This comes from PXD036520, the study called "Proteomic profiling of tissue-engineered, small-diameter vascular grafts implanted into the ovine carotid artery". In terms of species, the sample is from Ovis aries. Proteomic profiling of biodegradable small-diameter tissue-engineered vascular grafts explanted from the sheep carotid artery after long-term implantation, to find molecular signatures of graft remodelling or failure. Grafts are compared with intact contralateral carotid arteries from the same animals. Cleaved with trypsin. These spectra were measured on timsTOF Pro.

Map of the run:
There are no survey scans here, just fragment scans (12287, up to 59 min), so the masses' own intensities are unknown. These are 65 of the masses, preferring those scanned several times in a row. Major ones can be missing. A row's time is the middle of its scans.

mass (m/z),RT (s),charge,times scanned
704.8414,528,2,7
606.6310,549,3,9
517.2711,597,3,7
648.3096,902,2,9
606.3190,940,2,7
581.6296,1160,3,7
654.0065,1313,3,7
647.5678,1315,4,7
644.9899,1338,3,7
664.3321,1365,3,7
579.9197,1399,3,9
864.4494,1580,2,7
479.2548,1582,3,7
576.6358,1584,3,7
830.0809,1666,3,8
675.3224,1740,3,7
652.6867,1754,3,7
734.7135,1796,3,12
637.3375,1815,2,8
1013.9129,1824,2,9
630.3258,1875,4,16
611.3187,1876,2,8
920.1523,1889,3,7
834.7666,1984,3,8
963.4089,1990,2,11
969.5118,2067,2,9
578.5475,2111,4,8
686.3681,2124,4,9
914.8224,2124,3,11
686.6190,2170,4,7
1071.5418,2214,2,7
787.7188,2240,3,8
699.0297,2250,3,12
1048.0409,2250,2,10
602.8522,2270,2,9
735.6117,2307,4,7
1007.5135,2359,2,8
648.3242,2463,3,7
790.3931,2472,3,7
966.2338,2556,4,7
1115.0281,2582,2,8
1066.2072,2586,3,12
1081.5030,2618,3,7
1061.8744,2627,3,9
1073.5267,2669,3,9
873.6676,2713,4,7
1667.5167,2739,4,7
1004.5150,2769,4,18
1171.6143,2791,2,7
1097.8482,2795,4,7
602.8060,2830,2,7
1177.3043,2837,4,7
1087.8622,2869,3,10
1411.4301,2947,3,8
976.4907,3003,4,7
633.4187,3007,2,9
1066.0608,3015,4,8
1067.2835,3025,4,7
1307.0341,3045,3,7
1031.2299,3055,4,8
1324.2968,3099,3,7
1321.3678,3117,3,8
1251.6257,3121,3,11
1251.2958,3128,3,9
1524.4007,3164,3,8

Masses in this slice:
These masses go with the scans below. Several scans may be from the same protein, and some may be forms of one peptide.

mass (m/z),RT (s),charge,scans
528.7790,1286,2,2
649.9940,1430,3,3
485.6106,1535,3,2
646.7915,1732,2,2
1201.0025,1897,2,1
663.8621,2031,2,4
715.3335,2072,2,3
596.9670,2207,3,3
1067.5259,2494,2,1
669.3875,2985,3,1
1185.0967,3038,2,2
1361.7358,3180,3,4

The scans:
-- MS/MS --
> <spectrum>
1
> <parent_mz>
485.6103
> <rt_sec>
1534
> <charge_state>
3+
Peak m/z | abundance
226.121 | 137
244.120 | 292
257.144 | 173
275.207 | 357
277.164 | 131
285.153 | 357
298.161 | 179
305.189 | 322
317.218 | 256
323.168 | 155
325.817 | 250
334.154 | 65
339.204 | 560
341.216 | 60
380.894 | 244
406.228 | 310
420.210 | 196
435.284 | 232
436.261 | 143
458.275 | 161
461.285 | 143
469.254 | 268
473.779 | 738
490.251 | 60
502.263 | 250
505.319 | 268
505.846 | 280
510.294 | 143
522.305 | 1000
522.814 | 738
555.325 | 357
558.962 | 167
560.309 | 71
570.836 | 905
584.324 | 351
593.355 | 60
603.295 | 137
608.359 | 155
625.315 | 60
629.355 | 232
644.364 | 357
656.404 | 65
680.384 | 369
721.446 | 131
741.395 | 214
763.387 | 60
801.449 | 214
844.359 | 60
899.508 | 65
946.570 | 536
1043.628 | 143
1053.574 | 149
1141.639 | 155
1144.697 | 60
Rank 1: VSGAPPPQIFWKK
How sure: firm, 99%
Could also be: none
From: Palladin (JEQ12_009377, A0A836D5C4)
Fragment ions:
522.31: y8++
570.84: y9++
473.78: y7++
339.20: int(PQI)
275.21: y2
608.36: y4
461.29: y3
226.12: b3-H2O
721.45: y5

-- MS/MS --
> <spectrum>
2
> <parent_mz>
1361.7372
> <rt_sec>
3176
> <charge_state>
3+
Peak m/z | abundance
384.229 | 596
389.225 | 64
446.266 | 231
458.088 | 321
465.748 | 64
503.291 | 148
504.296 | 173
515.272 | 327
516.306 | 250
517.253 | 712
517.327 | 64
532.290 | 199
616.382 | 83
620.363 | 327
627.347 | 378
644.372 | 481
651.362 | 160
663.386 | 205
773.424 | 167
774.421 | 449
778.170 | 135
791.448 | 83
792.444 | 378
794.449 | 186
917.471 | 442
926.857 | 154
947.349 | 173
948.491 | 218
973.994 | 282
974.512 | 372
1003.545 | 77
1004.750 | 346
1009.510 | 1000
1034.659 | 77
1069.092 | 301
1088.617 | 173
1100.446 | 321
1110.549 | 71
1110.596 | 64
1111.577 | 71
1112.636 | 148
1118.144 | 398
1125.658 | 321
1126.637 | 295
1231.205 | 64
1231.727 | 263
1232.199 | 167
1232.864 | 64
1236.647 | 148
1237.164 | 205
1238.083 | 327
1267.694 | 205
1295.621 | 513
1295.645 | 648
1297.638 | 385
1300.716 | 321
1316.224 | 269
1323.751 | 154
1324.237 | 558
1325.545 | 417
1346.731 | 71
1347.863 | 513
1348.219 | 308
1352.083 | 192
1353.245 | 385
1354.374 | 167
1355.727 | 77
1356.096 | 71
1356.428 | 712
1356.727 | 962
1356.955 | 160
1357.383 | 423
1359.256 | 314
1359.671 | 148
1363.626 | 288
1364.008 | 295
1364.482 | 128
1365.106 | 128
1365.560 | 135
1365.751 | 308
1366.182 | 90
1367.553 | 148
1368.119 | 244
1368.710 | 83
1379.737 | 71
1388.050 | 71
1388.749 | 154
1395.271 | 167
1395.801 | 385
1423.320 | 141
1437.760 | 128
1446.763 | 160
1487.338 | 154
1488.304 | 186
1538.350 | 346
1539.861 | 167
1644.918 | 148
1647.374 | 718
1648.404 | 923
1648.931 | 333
Rank 1: QGVVFIFPGGPGGLASKPSQVLLPLWAAGQTPDFFGSALR
How sure: good, 90%
Could also be: none
From: Integrin subunit alpha 5 (ITGA5, A0AC11BZJ9)
Fragment ions:
1009.51: y9
1295.65: y12
384.23: b4
644.37: b6
774.42: b7-NH3
917.47: y17++
627.35: b6-NH3
1125.66: b23++
1359.26: b27++
1069.09: b22++
973.99: y18++
446.27: y4
773.42: b7-H2O
1323.75: b26++
1487.34: b30++
503.29: y5
1423.32: b29++
616.38: a6
791.45: b7
1003.55: b21-H2O++
1355.73: prec-H2O+++
1110.55: y10
1379.74: b15-H2O

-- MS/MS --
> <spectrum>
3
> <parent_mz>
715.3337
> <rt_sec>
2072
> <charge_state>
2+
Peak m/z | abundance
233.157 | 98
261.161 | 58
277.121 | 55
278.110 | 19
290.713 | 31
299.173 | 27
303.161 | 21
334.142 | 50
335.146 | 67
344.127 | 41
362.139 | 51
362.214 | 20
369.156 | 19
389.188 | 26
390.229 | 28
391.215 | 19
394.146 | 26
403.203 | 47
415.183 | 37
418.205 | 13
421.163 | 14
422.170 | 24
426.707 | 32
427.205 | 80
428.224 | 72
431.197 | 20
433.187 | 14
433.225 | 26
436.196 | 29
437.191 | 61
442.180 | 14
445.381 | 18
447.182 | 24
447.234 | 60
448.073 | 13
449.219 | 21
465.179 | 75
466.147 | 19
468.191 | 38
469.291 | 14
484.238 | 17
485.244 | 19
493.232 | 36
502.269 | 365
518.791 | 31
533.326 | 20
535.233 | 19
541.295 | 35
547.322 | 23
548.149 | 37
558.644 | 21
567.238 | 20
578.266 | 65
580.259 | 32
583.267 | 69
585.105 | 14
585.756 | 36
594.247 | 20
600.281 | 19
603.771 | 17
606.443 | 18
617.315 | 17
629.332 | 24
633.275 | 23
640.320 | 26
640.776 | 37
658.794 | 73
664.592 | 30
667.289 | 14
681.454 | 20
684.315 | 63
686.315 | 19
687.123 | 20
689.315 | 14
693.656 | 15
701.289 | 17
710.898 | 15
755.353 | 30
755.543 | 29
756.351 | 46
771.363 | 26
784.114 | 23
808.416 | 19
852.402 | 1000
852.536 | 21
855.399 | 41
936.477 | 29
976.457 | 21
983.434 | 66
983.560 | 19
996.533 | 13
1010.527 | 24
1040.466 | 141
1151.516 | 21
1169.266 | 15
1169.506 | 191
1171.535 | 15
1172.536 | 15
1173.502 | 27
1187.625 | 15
Rank 1: IFEGMPATFTC(+57.02)R
How sure: firm, 99%
Could also be: none
From: Palladin (JEQ12_009377, A0A836D5C4)
Fragment ions:
852.40: y7
1169.51: y10
1040.47: y9
465.18: int(FEGM)
658.79: y11++
583.27: y4
335.15: y2
983.43: y8
578.27: b5
684.32: y5
261.16: b2
277.12: int(FE)
334.14: int(FEG)
426.71: y7++
755.35: y6
436.20: y3
1151.52: y10-H2O
976.46: b9-H2O
362.21: a3
667.29: y5-NH3

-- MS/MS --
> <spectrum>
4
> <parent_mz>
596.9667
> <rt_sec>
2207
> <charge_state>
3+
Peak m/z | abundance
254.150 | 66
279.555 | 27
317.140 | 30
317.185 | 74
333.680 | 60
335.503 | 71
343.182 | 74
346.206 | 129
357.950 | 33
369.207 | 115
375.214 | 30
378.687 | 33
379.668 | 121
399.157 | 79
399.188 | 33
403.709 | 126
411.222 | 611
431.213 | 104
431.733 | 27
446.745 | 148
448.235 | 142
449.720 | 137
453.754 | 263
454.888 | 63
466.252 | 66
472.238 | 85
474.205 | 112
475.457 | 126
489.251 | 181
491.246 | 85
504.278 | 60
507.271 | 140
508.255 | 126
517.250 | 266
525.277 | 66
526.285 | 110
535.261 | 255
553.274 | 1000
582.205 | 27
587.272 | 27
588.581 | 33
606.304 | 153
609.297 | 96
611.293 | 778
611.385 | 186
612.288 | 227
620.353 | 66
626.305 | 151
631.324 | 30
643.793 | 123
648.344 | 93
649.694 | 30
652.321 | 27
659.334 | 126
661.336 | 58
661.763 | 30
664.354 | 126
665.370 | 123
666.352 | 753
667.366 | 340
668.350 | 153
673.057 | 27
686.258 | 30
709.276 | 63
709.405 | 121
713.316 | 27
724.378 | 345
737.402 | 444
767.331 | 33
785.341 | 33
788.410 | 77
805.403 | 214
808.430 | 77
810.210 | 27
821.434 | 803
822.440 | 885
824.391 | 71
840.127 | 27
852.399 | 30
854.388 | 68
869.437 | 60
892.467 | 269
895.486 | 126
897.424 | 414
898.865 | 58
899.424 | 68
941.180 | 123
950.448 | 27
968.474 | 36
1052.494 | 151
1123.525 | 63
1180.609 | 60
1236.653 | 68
Rank 1: AHGSSILAC(+57.02)APLYSWR
How sure: firm, 99%
Could also be: none
From: Integrin subunit alpha 5 (ITGA5, A0AC11BZJ9)
Fragment ions:
553.27: b6
821.43: y6
611.29: y4
666.35: b7
411.22: y6++
737.40: b8
897.42: b9
724.38: y5
892.47: y7
535.26: b6-H2O
1052.49: y8
446.75: y7++
448.24: y3
709.41: a8
369.21: b8++
648.34: b7-H2O
525.28: a6
1123.53: y9
333.68: b7++
869.44: a9
968.47: b10
950.45: b10-H2O

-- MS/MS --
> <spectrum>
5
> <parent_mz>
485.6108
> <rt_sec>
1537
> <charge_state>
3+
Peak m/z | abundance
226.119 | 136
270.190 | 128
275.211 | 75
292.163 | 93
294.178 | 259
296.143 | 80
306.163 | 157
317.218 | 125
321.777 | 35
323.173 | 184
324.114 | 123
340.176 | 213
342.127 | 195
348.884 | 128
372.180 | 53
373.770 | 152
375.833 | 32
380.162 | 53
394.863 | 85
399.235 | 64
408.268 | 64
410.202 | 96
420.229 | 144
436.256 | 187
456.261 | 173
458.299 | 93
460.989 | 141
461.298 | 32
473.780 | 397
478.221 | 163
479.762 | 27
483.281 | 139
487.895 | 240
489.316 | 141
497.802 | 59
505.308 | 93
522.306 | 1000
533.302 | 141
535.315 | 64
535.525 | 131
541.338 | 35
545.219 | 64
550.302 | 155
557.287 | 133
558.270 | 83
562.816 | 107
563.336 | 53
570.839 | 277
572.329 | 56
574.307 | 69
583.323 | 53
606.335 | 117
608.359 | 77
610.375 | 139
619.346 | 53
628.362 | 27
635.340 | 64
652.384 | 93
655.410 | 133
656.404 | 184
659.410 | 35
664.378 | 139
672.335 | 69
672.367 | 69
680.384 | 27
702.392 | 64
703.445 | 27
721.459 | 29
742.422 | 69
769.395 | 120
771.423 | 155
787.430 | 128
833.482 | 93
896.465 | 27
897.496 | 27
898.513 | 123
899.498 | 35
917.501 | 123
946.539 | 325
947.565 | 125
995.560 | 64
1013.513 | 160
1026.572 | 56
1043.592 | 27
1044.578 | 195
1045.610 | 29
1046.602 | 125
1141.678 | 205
Same precursor as scan 1 and at about the same time. Shared peaks include scan 1's y2, y4, y7++, y8++ and y9++.
Rank 1: VSGAPPPQIFWKK
How sure: firm, 99%
Could also be: none
From: Palladin (JEQ12_009377, A0A836D5C4)
Fragment ions:
522.31: y8++
473.78: y7++
946.54: y7
570.84: y9++
436.26: int(PPQI)
323.17: int(PPQ)
226.12: b3-H2O
606.34: b7
608.36: y4
275.21: y2
1026.57: y8-NH3
583.32: int(PPQIF)
1043.59: y8

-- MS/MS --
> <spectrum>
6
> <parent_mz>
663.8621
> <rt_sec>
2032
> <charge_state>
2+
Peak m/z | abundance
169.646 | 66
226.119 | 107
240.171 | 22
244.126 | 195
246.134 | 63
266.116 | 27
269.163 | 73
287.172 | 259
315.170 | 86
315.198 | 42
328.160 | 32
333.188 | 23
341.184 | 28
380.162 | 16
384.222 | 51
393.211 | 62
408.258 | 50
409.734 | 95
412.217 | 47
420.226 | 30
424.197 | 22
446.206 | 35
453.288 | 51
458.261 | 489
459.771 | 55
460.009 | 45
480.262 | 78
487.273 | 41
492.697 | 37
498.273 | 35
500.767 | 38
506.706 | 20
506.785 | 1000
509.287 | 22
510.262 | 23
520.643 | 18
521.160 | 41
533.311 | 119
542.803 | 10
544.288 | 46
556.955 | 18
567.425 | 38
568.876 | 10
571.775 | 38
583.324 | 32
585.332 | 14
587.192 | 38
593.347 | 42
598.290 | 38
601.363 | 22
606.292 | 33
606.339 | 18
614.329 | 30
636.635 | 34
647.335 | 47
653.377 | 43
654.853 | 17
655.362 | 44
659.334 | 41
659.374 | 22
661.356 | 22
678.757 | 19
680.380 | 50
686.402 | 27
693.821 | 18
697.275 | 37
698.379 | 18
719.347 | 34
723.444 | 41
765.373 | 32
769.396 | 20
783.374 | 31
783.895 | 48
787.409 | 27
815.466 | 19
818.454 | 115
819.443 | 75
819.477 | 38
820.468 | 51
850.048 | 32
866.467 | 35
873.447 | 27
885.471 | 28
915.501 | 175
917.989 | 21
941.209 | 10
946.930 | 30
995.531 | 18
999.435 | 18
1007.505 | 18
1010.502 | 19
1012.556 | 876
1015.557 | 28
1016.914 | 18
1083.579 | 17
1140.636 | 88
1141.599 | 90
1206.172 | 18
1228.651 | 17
Compared with scan 1, the neutral mass is about 128.10 Da lighter. Moved by the same mass, divided by the ion's charge: scan 1's y3 to 333.19 (y2 here), y4 to 480.26 (y3 here), y5 to 593.35 (y4 here), y7++ to 409.73 (y6++ here), y8++ to 458.26 (y7++ here).
Rank 1: VSGAPPPQIFWK
How sure: firm, 99%
Could also be: none
From: Palladin (JEQ12_009377, A0A836D5C4)
Fragment ions:
506.79: y8++
1012.56: y8
458.26: y7++
287.17: a4
244.13: b3
915.50: y7
533.31: int(PPPQI)
818.45: y6
226.12: b3-H2O
409.73: y6++
1140.64: y10
315.17: b4
480.26: y3
384.22: a5
680.38: int(PPPQIF)
412.22: b5
655.36: prec-NH3++
593.35: y4
498.27: y8-NH3++
583.32: int(PPQIF)
420.23: int(PPPQ)
614.33: y11++
333.19: y2
995.53: y8-NH3
654.85: prec-H2O++
1083.58: y9

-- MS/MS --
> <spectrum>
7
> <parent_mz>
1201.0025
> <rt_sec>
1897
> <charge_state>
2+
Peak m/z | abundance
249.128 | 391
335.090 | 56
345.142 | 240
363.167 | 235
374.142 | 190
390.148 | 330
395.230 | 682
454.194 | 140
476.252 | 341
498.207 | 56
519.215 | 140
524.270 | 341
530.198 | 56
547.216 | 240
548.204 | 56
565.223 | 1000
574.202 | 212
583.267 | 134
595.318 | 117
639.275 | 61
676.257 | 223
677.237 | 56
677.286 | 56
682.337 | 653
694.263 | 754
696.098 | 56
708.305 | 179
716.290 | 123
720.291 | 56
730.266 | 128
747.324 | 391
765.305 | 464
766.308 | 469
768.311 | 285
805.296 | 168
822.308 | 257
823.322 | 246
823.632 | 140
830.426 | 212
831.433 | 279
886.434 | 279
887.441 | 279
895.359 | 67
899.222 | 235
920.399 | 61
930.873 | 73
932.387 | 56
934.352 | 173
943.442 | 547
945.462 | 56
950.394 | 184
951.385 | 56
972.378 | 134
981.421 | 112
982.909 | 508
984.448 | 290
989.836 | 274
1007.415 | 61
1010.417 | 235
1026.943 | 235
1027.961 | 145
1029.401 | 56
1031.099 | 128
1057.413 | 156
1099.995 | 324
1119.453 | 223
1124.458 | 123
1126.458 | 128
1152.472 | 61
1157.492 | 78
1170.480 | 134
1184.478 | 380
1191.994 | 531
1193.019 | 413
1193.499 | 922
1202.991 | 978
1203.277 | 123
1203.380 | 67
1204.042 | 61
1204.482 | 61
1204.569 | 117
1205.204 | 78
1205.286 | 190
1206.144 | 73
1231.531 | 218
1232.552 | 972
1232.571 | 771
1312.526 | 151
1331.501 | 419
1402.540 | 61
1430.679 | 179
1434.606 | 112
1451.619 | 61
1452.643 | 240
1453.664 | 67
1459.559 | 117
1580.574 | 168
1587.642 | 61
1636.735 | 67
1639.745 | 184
Rank 1: SDFSQEAGQGYC(+57.02)QGGFSAEFTK
How sure: firm, 99%
Could also be: none
From: Integrin subunit alpha 5 (ITGA5, A0AC11BZJ9)
Fragment ions:
565.22: b5
694.26: b6
395.23: y3
682.34: y6
943.44: y9
1191.99: prec-H2O++
982.91: y18++
765.31: b7
524.27: y4
1100.00: y20++
886.43: y8
887.44: y8 13C
345.14: int(SQE)
547.22: b5-H2O
363.17: int(FSQ)
676.26: b6-H2O
1231.53: y11
950.39: b9
805.30: b8-NH3
1170.48: b11
595.32: y5
1434.61: y13-NH3
1157.49: y21++
1636.74: y15
1007.42: b10
1152.47: b11-H2O
1451.62: y13
548.20: b5-NH3
677.24: b6-NH3
932.39: b9-H2O

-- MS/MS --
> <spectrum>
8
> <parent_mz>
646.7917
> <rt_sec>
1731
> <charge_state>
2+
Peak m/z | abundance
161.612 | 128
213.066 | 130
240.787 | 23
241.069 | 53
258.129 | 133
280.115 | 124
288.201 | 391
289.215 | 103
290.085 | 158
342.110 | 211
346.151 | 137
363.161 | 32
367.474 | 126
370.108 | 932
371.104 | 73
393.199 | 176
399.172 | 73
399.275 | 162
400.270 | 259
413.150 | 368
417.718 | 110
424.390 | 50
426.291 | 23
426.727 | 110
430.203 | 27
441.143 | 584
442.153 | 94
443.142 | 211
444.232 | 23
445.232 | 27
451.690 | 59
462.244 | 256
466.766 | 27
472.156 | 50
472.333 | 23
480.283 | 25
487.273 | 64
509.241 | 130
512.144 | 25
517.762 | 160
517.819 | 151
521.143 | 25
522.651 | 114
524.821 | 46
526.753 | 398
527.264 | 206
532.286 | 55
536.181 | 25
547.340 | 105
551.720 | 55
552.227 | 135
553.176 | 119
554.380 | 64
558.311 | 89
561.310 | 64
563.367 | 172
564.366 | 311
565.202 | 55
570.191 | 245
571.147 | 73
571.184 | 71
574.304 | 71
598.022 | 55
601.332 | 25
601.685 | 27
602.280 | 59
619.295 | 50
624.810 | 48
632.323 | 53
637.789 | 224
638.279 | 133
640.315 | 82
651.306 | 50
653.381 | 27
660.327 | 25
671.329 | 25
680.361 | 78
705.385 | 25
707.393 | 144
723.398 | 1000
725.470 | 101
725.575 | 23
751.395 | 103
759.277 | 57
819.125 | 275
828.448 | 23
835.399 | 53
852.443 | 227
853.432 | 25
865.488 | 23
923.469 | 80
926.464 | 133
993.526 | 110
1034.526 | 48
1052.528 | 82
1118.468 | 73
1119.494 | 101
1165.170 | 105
Rank 1: C(+39.99)PEAEC(+57.02)FKLR
How sure: fair, 75%
Could also be: none
From: Integrin subunit alpha 5 (ITGA5, A0AC11BZJ9), if the peptide is right
Fragment ions:
723.40: y5
370.11: b3
441.14: b4
288.20: y2
413.15: a4
462.24: y7++
570.19: b5
852.44: y6
637.79: prec-H2O++
342.11: a3
563.37: y4
399.28: y3-NH3
517.76: y8-H2O++
638.28: prec-NH3++
213.07: a2
417.72: y6-H2O++
426.73: y6++
1052.53: y8
923.47: y7
1118.47: b9
241.07: b2
835.40: y6-NH3
1034.53: y8-H2O

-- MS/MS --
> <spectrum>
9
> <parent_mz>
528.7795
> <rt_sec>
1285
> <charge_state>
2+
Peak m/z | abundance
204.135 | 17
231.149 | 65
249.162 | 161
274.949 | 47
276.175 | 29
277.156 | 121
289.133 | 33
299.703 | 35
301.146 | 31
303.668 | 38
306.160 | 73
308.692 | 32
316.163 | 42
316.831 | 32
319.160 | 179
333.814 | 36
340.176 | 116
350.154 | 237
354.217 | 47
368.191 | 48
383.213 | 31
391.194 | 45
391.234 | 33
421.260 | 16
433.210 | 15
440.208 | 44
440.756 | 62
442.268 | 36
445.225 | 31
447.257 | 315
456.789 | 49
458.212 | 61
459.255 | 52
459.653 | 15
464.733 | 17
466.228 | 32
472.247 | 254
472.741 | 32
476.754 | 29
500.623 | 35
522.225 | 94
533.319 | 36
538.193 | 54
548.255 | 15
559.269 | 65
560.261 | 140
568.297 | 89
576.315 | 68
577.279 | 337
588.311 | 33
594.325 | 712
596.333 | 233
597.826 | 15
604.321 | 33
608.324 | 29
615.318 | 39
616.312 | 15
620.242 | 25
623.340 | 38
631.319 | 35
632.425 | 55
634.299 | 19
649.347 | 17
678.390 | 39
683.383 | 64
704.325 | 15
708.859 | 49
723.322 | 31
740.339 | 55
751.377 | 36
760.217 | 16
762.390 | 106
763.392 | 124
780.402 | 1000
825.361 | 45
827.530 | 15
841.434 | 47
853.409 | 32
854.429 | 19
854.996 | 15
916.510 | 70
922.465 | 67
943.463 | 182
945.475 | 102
Rank 1: IYWFKDGK
How sure: firm, 99%
Could also be: none
From: Palladin (JEQ12_009377, A0A836D5C4)
Fragment ions:
780.40: y6
594.33: y5
577.28: int(WFKD)
447.26: y4
472.25: y7++
943.46: y7
319.16: y3
249.16: a2
763.39: y6-NH3
277.16: b2
762.39: y6-H2O
576.32: y5-H2O
853.41: b6
301.15: y3-H2O
445.23: b3-H2O
204.14: y2

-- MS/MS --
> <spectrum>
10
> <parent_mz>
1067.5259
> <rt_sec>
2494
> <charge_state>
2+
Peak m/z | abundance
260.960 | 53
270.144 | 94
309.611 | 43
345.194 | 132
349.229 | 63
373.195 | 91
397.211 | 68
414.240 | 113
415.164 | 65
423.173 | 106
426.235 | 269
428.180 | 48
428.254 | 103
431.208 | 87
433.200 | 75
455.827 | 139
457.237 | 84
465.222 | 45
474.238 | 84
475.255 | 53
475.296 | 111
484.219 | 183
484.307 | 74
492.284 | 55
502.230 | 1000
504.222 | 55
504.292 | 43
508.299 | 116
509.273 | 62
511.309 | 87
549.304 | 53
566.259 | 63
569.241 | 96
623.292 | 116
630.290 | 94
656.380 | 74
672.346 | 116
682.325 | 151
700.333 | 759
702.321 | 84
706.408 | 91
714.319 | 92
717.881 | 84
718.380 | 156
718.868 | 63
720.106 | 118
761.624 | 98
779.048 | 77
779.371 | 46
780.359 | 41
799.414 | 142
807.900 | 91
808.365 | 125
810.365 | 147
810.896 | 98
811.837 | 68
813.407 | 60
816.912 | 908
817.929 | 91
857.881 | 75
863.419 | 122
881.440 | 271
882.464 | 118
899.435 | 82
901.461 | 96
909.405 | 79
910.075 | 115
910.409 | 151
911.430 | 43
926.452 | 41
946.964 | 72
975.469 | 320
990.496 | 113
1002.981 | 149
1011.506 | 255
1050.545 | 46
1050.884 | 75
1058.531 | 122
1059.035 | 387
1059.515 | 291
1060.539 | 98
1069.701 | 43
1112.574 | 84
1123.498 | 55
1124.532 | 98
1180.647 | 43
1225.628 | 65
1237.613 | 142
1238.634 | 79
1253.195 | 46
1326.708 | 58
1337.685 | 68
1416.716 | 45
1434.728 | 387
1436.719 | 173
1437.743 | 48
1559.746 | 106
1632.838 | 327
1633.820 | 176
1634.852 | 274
Rank 1: LAGMEPTPTLTLTGQDEFGR
How sure: firm, 99%
Could also be: none
From: Integrin subunit alpha 5 (ITGA5, A0AC11BZJ9)
Fragment ions:
502.23: b5
816.91: y15++
700.33: b7
1059.04: prec-NH3++
1434.73: y13
1632.84: y15
975.47: y18++
881.44: y16++
1011.51: b10
484.22: b5-H2O
682.33: b7-H2O
345.19: a4
808.37: y7
1058.53: prec-H2O++
672.35: a7
373.20: b4
807.90: y15-H2O++
474.24: a5
1112.57: b11
909.41: y8
946.96: y17++
397.21: int(PTPT)
1337.69: y12
415.16: int(GMEP)
1225.63: b12
1326.71: b13
779.37: b8-H2O
1416.72: y13-H2O

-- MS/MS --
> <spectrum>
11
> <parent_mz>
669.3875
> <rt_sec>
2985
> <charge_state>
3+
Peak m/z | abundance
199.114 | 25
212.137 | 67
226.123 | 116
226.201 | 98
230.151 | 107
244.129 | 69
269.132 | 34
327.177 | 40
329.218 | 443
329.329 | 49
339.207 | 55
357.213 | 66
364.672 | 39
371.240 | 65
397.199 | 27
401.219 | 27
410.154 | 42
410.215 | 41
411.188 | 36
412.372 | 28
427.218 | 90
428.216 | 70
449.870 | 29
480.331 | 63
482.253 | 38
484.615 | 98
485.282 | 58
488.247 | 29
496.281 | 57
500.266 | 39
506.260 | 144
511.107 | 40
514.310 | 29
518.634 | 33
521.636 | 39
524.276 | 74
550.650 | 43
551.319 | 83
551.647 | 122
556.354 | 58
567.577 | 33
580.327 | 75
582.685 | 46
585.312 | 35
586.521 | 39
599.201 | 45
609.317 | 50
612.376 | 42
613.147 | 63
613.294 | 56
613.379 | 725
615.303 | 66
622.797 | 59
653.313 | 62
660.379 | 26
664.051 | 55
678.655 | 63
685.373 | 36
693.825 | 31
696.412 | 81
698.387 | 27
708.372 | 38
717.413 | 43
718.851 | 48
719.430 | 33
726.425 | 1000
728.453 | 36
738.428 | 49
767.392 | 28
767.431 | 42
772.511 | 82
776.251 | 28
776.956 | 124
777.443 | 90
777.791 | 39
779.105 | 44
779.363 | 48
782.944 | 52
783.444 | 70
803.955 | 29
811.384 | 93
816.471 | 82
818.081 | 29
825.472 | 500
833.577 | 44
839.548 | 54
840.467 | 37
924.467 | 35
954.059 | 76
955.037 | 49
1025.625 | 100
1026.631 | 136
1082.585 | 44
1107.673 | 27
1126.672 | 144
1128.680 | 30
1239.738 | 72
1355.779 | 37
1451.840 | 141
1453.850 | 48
Rank 1: VSGLPTPDLTWLLGGKPVR
How sure: firm, 99%
Could also be: none
From: Palladin (JEQ12_009377, A0A836D5C4)
Fragment ions:
726.43: y13++
613.38: y6
825.47: y15++
329.22: a4
1126.67: y10
1451.84: y13
1025.63: y9
427.22: int(TPDL)
816.47: y15-H2O++
244.13: b3
357.21: b4
371.24: y3
556.35: y5
613.29: int(PDLTW)
339.21: b4-H2O
839.55: y8
717.41: y13-H2O++
411.19: int(PTPD)
767.39: b8
401.22: int(LTW)

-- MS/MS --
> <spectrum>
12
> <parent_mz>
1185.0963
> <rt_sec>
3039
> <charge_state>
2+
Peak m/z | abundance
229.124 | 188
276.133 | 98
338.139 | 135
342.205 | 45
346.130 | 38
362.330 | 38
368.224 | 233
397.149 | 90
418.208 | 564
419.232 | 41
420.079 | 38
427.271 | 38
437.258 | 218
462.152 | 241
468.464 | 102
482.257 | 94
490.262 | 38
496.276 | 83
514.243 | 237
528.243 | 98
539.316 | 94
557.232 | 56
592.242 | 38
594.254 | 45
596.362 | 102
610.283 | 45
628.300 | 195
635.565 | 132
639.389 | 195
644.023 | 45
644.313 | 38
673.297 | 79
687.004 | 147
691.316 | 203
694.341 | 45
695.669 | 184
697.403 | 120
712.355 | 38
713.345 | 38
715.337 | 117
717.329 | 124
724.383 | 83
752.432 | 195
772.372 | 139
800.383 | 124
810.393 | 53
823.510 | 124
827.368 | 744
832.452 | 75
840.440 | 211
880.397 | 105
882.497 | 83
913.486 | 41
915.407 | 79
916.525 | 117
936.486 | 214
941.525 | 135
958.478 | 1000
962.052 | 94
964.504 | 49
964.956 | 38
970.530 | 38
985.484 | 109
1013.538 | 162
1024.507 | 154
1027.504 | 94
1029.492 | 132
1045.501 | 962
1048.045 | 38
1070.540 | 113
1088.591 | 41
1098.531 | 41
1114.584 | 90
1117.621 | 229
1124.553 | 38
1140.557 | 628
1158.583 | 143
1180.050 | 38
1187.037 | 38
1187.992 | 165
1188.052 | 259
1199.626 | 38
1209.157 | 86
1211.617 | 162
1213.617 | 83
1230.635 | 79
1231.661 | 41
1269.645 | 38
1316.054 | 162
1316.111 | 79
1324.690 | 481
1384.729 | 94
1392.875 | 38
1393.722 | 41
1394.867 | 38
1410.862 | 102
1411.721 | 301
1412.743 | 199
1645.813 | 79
Rank 1: AAFQPEAGPSALALSPGLVESEDL
How sure: good, 90%
Could also be: none
From: Palladin (JEQ12_009377, A0A836D5C4)
Fragment ions:
958.48: y9
1045.50: y10
1140.56: b12
418.21: b4
1324.69: b14
1411.72: b15
691.32: y6
1211.62: b13
1158.58: y11
772.37: b8
715.34: b7
1027.50: b11
496.28: int(PGLVE)
673.30: y6-H2O
1393.72: b15-H2O
592.24: y5
644.31: b6

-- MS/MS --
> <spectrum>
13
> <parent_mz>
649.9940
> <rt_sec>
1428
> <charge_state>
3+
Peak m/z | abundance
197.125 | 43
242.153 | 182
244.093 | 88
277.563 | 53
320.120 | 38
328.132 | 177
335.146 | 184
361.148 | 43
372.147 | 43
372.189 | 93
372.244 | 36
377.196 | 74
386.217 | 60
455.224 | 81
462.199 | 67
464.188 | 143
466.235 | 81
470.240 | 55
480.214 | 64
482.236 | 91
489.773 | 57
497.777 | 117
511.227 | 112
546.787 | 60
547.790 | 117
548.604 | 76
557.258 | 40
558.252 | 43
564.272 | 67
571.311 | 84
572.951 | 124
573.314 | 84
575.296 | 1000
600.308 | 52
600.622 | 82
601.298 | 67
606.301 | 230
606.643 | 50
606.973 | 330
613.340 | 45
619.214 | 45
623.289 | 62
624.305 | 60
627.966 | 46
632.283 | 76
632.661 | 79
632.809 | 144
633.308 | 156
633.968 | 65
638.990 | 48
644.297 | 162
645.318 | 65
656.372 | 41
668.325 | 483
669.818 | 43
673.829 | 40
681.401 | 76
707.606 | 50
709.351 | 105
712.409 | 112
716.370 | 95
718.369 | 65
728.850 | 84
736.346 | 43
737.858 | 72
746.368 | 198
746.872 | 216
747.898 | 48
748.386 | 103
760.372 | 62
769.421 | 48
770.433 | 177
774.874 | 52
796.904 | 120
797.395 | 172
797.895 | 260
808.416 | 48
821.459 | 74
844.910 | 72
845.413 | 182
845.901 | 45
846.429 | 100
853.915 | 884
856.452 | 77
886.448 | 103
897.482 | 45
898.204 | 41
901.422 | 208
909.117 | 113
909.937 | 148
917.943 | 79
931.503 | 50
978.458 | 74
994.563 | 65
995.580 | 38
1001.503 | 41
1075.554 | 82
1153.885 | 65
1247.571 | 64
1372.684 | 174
Rank 1: LQNTGVADGYPVRLEC(+57.02)R
How sure: firm, 99%
Could also be: none
From: Palladin (JEQ12_009377, A0A836D5C4)
Fragment ions:
575.30: y9++
853.92: y15++
668.33: y11++
746.87: y13++ 13C
746.37: y13++
335.15: y2
242.15: b2
845.41: y15-NH3++
633.31: y10++ 13C
632.81: y10++
464.19: y3
796.90: y14++
709.35: y12-NH3++
372.19: int(NTGV)
244.09: int(ADG)
1075.55: y8-NH3
917.94: y16++
737.86: y13-NH3++
844.91: y15-H2O++
1247.57: y10-NH3
546.79: y8++
624.31: y10-NH3++
613.34: b6

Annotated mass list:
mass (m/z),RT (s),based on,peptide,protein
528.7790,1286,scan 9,IYWFKDGK,Palladin (A0A836D5C4)
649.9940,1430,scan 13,LQNTGVADGYPVRLEC(+57.02)R,Palladin (A0A836D5C4)
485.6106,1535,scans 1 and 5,VSGAPPPQIFWKK,Palladin (A0A836D5C4)
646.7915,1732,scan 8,C(+39.99)PEAEC(+57.02)FKLR (uncertain),"ITGA5, if the peptide is right"
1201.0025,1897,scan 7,SDFSQEAGQGYC(+57.02)QGGFSAEFTK,ITGA5
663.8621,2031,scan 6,VSGAPPPQIFWK,Palladin (A0A836D5C4)
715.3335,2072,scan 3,IFEGMPATFTC(+57.02)R,Palladin (A0A836D5C4)
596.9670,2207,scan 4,AHGSSILAC(+57.02)APLYSWR,ITGA5
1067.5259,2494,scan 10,LAGMEPTPTLTLTGQDEFGR,ITGA5
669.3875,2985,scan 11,VSGLPTPDLTWLLGGKPVR,Palladin (A0A836D5C4)
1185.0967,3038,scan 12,AAFQPEAGPSALALSPGLVESEDL,Palladin (A0A836D5C4)
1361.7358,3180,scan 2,QGVVFIFPGGPGGLASKPSQVLLPLWAAGQTPDFFGSALR,ITGA5

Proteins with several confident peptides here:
- Scans 1, 3, 5, 6, 9, 11, 12 and 13: 7 peptides of Palladin (JEQ12_009377, A0A836D5C4). These scans cover residues 663-674, 683-690, 809-827, 891-920 and 1011-1034 of its 1034 residues.
- Scans 2, 4, 7 and 10: 4 peptides of Integrin subunit alpha 5 (ITGA5, A0AC11BZJ9). These scans cover residues 197-212, 243-264, 421-440 and 471-510 of its 1100 residues. Scan 8 may belong here too.